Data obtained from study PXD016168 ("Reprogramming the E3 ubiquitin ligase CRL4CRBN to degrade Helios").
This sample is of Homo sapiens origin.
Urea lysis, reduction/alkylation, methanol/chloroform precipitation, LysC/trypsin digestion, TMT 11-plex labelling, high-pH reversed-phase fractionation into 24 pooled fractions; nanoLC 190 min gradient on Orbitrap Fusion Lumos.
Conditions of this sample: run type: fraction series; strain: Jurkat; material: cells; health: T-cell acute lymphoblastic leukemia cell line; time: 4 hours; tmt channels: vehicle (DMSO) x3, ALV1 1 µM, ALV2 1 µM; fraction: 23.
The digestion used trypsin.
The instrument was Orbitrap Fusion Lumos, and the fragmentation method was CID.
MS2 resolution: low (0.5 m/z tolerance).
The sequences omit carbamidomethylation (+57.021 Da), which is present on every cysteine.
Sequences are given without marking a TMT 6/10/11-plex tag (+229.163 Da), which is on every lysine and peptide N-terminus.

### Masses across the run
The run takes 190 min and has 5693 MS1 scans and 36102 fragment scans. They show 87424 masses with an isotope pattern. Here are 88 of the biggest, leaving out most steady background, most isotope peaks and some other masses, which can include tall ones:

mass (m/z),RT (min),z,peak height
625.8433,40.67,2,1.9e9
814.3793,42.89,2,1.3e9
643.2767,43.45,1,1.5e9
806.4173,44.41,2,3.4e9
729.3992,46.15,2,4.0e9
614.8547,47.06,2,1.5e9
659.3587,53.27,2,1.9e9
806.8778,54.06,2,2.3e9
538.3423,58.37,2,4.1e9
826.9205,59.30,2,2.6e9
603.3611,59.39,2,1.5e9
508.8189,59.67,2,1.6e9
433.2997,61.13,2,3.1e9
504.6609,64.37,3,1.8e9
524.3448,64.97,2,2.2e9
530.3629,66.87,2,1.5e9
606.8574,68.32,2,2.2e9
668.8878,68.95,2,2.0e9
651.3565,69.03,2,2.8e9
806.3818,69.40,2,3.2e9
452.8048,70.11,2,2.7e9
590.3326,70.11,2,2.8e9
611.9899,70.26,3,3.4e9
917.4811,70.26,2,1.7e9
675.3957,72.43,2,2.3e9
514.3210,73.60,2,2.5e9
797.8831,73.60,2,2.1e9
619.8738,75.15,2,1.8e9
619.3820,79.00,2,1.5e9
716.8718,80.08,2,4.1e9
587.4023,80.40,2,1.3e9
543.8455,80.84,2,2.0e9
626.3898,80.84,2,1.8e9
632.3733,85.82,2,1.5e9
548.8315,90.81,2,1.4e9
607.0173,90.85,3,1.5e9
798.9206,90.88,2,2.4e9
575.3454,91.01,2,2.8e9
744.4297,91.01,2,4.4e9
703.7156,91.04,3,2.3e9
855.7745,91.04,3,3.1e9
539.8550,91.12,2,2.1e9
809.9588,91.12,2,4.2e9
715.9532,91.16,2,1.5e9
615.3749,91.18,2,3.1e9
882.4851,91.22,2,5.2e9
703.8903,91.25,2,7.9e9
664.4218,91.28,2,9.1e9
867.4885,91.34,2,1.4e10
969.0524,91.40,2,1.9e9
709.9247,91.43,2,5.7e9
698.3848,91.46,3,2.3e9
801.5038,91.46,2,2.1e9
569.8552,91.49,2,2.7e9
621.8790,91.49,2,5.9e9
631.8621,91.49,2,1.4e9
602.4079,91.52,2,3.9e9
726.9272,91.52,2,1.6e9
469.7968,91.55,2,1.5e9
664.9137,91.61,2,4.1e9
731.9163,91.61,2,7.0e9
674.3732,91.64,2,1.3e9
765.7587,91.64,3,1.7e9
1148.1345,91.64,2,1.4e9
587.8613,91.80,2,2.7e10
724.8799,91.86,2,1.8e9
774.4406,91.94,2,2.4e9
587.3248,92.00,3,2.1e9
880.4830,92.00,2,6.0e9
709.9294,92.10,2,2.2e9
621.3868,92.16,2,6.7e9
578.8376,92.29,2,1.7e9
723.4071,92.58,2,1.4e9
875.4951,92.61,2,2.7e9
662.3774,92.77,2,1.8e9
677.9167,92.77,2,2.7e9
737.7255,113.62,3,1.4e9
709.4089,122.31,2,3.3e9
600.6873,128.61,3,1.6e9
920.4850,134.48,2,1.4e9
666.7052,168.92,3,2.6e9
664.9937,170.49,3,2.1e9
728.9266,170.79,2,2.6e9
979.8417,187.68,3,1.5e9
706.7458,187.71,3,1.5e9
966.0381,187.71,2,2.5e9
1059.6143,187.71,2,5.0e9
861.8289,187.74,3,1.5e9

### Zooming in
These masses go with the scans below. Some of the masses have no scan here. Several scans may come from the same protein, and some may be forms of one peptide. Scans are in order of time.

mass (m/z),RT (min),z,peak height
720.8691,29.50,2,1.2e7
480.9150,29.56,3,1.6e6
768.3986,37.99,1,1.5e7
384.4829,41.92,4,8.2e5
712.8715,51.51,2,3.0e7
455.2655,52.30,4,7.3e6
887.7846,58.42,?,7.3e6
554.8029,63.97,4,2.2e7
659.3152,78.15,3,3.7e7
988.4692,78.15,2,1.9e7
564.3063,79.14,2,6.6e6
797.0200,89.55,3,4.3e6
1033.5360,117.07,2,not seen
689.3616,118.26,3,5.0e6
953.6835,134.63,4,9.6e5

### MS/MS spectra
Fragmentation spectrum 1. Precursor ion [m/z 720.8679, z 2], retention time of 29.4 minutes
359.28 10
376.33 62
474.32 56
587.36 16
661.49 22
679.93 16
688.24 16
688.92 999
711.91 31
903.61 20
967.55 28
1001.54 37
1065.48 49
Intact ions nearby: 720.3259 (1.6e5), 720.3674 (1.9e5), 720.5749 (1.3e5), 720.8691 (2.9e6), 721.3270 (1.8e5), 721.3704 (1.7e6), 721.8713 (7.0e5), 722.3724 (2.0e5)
Candidates:
1. EDLESM[Oxidation]DK | 0.90
Protein: RNA polymerase II subunit A C-terminal domain phosphatase (CTDP1, Q9Y5B0)
Assignments: y1 376.33, b3 587.36, precursor-H2O²⁺ 711.91, y6 967.55, b7 1065.48

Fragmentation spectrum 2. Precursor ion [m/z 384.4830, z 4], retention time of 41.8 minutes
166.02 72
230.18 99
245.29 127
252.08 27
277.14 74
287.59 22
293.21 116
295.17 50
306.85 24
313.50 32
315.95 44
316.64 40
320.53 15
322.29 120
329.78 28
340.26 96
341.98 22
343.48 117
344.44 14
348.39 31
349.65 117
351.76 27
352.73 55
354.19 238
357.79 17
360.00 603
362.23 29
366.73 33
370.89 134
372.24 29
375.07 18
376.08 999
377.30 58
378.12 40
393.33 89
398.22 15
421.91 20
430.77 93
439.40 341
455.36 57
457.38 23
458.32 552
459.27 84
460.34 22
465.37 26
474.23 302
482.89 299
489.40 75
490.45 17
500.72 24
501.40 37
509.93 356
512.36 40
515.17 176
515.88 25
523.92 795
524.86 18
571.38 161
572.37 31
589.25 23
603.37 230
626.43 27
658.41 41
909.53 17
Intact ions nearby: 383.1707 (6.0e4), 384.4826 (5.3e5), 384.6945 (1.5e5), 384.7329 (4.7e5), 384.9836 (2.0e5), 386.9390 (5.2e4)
Candidates:
1. LDLSHNHIK | 0.99
Protein: Leucine-rich repeat protein 1 (LRR1, Q96L50)
Assignments: y2²⁺ 245.29, y5³⁺ 293.21, y6³⁺ 322.29, b4²⁺ 329.78, b7³⁺ 349.65, y7³⁺ 360.00, y4²⁺ 370.89, y5²⁺ 439.40, b6²⁺ 455.36, b2 458.32, b2+i 459.27, y6²⁺ 482.89, y2 489.40, y2+i 490.45, b7²⁺ 523.92, b3 571.38, b3+i 572.37, y3 626.43, b4 658.41, b6 909.53

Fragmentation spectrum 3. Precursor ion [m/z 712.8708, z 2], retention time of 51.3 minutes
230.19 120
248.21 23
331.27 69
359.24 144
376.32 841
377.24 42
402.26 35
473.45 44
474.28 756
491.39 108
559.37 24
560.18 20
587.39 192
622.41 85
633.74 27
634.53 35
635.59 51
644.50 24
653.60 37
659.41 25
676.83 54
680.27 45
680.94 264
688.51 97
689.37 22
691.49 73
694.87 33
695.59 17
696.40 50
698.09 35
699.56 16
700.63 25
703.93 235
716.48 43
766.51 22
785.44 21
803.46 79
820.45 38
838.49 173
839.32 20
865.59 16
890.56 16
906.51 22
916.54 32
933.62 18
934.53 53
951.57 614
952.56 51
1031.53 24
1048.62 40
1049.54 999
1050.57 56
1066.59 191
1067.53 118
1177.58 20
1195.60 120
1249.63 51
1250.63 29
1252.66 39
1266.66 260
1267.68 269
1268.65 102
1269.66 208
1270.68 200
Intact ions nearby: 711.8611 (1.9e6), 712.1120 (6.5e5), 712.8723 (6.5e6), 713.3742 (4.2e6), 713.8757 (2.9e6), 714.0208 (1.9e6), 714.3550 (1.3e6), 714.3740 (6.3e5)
Compared with scan 1, this peptide measures about 15.99 Da lighter. Recurring here: that scan's b3 and y1. Shifted by that mass: scan 1's b7 to 1049.54, y6 to 951.57.
Candidates:
1. EDLESMDK | 0.99
Protein: RNA polymerase II subunit A C-terminal domain phosphatase (CTDP1, Q9Y5B0)
Assignments: a1 331.27, b1 359.24, y1 376.32, y1+i 377.24, y2-H2O 473.45, b2 474.28, y2 491.39, a3 559.37, b3 587.39, y3 622.41, a4 688.51, y4-H2O 691.49, precursor-H2O²⁺ 703.93, b4 716.48, b5-H2O 785.44, b5 803.46, y5-H2O 820.45, y5 838.49, y5+i 839.32, a6 906.51, b6-H2O 916.54, y6-H2O 933.62, y6 951.57, y6+i 952.56, b7-H2O 1031.53, y7-H2O 1048.62, b7 1049.54, b7+i 1050.57, y7 1066.59, y7+i 1067.53

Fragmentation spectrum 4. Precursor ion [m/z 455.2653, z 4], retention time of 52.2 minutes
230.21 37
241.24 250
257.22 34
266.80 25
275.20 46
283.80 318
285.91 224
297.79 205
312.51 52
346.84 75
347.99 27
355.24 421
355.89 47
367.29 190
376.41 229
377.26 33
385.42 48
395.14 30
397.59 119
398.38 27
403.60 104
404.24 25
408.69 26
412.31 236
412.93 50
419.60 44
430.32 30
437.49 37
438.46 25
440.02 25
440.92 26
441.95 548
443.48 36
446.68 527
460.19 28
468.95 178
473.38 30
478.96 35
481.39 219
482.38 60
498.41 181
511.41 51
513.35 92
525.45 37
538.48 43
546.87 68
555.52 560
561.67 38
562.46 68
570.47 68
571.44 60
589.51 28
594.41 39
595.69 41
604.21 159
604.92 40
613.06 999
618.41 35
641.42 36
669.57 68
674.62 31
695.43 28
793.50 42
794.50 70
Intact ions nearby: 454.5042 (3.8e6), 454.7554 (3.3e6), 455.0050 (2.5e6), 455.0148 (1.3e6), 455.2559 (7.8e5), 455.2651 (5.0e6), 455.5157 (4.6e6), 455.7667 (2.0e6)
Candidates:
1. HNLDNLLQQHK | 0.99
Protein: Nuclear receptor corepressor 1 (NCOR1, O75376)
Assignments: b2²⁺ 241.24, b3²⁺ 297.79, b4²⁺ 355.24, b1 367.29, y1 376.41, y1+i 377.26, b5²⁺ 412.31, y5²⁺ 441.95, y9³⁺ 446.68, b6²⁺ 468.95, b2 481.39, b2+i 482.38, y6²⁺ 498.41, y2 513.35, y7²⁺ 555.52, b3 594.41, y8²⁺ 613.06, y3 641.42

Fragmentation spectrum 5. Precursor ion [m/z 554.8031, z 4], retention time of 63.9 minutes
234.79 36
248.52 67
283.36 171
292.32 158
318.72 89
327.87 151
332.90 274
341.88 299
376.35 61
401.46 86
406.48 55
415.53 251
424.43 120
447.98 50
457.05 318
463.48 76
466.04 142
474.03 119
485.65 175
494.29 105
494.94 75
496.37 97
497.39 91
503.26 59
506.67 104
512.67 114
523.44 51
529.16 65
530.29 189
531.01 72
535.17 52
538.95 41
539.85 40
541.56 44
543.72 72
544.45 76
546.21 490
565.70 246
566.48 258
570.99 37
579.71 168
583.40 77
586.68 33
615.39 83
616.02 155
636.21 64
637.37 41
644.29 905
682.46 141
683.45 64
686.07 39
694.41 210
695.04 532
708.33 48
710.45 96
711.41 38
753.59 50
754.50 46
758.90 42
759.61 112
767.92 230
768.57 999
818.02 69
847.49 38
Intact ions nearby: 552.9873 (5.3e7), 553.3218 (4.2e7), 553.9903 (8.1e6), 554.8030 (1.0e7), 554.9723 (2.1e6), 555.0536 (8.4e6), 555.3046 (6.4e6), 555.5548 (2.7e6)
Candidates:
1. EHSVFTGVAIVHCSSK | 0.99
Protein: Probable bifunctional dTTP/UTP pyrophosphatase/methyltransferase protein (ASMTL, O95671)
Assignments: b3²⁺ 292.32, b4²⁺ 341.88, y1 376.35, y5²⁺ 424.43, b6²⁺ 466.04, y6²⁺ 474.03, b7²⁺ 494.29, b2 496.37, y7²⁺ 530.29, y8²⁺ 565.70, b3 583.40, y9²⁺ 615.39, y10²⁺ 644.29, b4 682.46, b4+i 683.45, y11²⁺ 694.41, y4 710.45, y4+i 711.41, y12²⁺ 767.92, y5 847.49

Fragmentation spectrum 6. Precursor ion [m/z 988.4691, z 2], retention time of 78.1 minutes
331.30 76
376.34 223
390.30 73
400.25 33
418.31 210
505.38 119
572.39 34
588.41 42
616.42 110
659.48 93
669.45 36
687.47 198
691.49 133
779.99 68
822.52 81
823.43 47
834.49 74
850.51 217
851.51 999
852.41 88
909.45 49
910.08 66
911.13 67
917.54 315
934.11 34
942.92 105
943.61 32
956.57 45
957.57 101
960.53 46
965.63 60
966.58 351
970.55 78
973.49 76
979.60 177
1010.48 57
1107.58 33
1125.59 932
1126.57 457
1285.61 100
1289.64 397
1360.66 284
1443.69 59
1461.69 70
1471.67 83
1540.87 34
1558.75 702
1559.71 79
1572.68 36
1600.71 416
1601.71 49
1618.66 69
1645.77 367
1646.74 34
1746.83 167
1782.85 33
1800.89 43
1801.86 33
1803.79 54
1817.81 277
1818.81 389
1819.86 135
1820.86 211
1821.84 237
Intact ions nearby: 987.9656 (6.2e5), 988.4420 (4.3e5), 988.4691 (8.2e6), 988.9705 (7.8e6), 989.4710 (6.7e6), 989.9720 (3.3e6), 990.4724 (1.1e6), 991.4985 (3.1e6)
Candidates:
1. TSPTAYCDCWEK | 0.99
Protein: E3 ubiquitin-protein ligase UBR5 (UBR5, O95071)
Assignments: b1 331.30, y1 376.34, a2 390.30, b2-H2O 400.25, b2 418.31, y2 505.38, a4 588.41, b4 616.42, a5 659.48, b5-H2O 669.45, b5 687.47, y3 691.49, y10²⁺ 779.99, a6 822.52, y4-NH3 834.49, b6 850.51, y4 851.51, y4+i 852.41, y5 966.58, precursor-H2O²⁺ 979.60, b7 1010.48, b8-H2O 1107.58, b8 1125.59, y6 1126.57, b9 1285.61, y7 1289.64, y8 1360.66, y9 1461.69, b10 1471.67, y10-H2O 1540.87, y10 1558.75, y10+i 1559.71, a11 1572.68, b11 1600.71, b11+i 1601.71, y11 1645.77, y11+i 1646.74

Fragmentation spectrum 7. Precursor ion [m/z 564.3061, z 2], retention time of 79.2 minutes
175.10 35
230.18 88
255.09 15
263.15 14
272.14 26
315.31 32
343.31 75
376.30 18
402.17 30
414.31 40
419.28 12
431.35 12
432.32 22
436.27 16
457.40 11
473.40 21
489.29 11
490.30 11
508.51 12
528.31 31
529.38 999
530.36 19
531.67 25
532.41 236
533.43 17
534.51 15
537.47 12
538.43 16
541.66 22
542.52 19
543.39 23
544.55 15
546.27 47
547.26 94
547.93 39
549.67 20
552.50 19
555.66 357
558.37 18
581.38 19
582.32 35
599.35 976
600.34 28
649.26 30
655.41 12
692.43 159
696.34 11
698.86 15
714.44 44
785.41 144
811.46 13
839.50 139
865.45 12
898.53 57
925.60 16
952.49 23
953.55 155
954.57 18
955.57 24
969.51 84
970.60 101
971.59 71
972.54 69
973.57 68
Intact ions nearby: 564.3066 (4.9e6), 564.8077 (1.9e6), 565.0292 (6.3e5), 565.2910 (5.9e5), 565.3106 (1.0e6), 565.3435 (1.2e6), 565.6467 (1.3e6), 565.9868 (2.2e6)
Candidates:
1. LADYFNR | 0.99
Protein: Ubiquitin carboxyl-terminal hydrolase 8 (USP8, P40818)
Assignments: y1 175.10, y2-NH3 272.14, a1 315.31, b1 343.31, b2 414.31, b3 529.38, b3+i 530.36, precursor-H2O²⁺ 555.66, y4-NH3 582.32, y4 599.35, y4+i 600.34, b4 692.43, y5 714.44, y6 785.41, b5 839.50, b6 953.55, b6+i 954.57

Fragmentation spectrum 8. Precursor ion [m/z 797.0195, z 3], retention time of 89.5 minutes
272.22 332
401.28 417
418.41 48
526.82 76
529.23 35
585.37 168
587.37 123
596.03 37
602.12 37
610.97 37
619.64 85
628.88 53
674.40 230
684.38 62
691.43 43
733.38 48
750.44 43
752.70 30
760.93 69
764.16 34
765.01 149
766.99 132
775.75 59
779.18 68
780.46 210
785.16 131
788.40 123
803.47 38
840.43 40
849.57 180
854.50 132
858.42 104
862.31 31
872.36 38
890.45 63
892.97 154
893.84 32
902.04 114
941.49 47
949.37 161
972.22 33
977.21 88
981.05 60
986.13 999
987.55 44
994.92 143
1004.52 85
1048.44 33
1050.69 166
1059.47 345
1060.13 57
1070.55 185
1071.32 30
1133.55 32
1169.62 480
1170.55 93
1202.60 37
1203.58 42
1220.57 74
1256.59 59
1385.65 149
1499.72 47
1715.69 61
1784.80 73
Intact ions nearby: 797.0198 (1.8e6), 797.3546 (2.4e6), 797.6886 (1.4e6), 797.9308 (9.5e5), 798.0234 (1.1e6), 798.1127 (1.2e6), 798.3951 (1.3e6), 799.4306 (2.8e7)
Candidates:
1. GMGDTYSEVSENSESWEPR | 0.99
Protein: Zinc fingers and homeoboxes protein 3 (ZHX3, Q9H4I2)
Assignments: y2 272.22, y3 401.28, b2 418.41, b9²⁺ 585.37, y4 587.37, y10²⁺ 610.97, b10²⁺ 628.88, y5 674.40, b11-H2O²⁺ 684.38, b5 691.43, b12²⁺ 750.44, b13-H2O²⁺ 785.16, y6 803.47, b14-H2O²⁺ 849.57, b6 854.50, b14²⁺ 858.42, y7-H2O 872.36, y7 890.45, b15-H2O²⁺ 892.97, b15²⁺ 902.04, b7 941.49, y16-NH3²⁺ or y16-H2O²⁺ 949.37, b16-H2O²⁺ or y17²⁺ 986.13, y8-NH3 987.55, b16²⁺ 994.92, y8 1004.52, b17-H2O²⁺ 1050.69, b17²⁺ 1059.47, b8 1070.55, y9 1133.55, b9 1169.62, b9+i 1170.55, y10-H2O 1202.60, y10-NH3 1203.58, y10 1220.57, b10 1256.59, b11 1385.65, b12 1499.72, b14 1715.69, b15-H2O 1784.80

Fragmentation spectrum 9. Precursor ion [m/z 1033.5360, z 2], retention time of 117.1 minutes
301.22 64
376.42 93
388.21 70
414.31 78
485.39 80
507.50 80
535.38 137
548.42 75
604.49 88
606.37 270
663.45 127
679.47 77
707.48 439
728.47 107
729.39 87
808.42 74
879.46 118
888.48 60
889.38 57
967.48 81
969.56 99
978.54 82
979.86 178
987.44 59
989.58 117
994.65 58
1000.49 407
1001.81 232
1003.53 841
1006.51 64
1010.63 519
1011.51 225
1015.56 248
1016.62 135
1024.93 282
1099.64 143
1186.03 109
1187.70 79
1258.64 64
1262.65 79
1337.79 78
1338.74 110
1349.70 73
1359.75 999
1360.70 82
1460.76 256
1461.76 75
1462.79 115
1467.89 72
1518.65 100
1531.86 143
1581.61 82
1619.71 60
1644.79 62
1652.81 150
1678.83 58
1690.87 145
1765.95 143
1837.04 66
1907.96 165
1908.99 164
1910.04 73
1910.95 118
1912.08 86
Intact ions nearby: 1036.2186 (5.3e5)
Candidates:
1. ASFATPYGYAMETAK | 0.99
Protein: Probable bifunctional dTTP/UTP pyrophosphatase/methyltransferase protein (ASMTL, O95671)
Assignments: b1 301.22, y1 376.42, b2 388.21, a3 507.50, b3 535.38, y3 548.42, b4 606.37, a5 679.47, b5 707.48, y5 808.42, y6 879.46, b7 967.48, b8-H2O 1006.51, precursor-H2O²⁺ 1024.93, y8 1099.64, b9 1187.70, b10 1258.64, y9 1262.65, y10 1359.75, y10+i 1360.70, y11 1460.76, y11+i 1461.76, b12 1518.65, y12 1531.86, b13 1619.71, y13 1678.83, b14 1690.87, y14 1765.95

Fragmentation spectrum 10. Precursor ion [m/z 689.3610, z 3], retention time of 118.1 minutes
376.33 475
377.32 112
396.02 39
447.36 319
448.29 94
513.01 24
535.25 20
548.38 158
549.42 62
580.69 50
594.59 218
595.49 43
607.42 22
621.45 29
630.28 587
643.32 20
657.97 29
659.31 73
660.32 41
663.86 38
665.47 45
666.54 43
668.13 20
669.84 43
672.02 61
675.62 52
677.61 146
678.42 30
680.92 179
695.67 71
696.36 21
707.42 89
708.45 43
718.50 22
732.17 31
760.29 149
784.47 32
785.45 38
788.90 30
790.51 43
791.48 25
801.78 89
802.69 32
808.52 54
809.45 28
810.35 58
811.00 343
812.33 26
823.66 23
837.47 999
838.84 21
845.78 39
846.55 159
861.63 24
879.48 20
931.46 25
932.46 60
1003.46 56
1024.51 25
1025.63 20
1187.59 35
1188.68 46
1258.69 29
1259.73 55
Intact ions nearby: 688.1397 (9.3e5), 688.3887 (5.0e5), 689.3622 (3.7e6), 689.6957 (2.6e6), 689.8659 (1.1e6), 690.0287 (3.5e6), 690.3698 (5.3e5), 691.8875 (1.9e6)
The same neutral mass as scan 9, in a different charge state. The peaks in common include scan 9's b5, b9, b10, y1, y3, y5 and y6.
Candidates:
1. ASFATPYGYAMETAK | 0.99
Protein: Probable bifunctional dTTP/UTP pyrophosphatase/methyltransferase protein (ASMTL, O95671)
Assignments: y1 376.33, y1+i 377.32, y2 447.36, y2+i 448.29, y3 548.38, y3+i 549.42, b9²⁺ 594.59, b10²⁺ 630.28, y4 677.61, y4+i 678.42, b5 707.42, b5+i 708.45, b12²⁺ 760.29, y5-H2O 790.51, b13-H2O²⁺ or b13-NH3²⁺ 801.78, y5 808.52, y5+i 809.45, y6 879.48, b9 1187.59, b10 1258.69

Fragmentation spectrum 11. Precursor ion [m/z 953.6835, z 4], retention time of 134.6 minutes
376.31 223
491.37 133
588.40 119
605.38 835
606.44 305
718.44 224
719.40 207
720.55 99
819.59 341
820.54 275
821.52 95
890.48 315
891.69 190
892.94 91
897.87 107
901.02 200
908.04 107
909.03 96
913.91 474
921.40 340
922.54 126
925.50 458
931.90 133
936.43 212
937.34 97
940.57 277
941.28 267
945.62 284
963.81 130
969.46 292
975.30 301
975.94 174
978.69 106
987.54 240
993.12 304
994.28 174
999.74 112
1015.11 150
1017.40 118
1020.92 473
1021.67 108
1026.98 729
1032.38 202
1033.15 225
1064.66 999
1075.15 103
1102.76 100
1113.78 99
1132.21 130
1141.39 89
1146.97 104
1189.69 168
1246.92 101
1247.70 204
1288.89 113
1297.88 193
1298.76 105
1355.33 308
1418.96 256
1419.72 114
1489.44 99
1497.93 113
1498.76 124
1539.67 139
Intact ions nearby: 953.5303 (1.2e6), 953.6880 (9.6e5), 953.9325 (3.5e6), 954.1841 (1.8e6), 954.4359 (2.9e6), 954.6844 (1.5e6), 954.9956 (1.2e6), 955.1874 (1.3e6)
Candidates:
1. ELLELGIDNEDS[Phospho]EHENDDDTNQSATLNDK | 0.40
2. ELLELGIDNEDSEHENDDDTNQS[Phospho]ATLNDK | 0.30
3. ELLELGIDNEDSEHENDDDT[Phospho]NQSATLNDK | 0.05
The doubt is over which residue is modified.
Protein: E3 ubiquitin-protein ligase UBR5 (UBR5, O95071), if the peptide is right
Assignments for the leading candidate: y1 376.31, y2 491.37, y3 605.38, y3+i 606.44, y4 718.44, y5 819.59, y6 890.48, y21³⁺ 901.02, b25-H3PO4²⁺ 1498.76

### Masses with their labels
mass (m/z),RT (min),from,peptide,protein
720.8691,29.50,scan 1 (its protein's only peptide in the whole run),EDLESM[Oxidation]DK,CTDP1 (rests on one peptide)
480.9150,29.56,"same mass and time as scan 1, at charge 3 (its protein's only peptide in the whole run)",EDLESM[Oxidation]DK,CTDP1 (rests on one peptide)
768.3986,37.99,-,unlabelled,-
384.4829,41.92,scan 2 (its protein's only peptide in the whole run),LDLSHNHIK,LRR1 (rests on one peptide)
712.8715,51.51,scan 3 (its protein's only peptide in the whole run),EDLESMDK,CTDP1 (rests on one peptide)
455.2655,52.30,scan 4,HNLDNLLQQHK,NCOR1
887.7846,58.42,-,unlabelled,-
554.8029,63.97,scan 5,EHSVFTGVAIVHCSSK,ASMTL
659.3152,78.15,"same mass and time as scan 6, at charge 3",TSPTAYCDCWEK,UBR5
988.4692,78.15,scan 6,TSPTAYCDCWEK,UBR5
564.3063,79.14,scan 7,LADYFNR,USP8
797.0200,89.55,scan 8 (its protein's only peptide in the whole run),GMGDTYSEVSENSESWEPR,ZHX3 (rests on one peptide)
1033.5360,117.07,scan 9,ASFATPYGYAMETAK,ASMTL
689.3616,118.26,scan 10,ASFATPYGYAMETAK,ASMTL
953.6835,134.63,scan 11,ELLELGIDNEDS[Phospho]EHENDDDTNQSATLNDK (only a guess),"UBR5, if the peptide is right"

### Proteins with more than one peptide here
- Scans 5, 9 and 10: 2 peptides of Probable bifunctional dTTP/UTP pyrophosphatase/methyltransferase protein (ASMTL, O95671). These scans cover residues 49-63 and 118-133 of its 621 residues.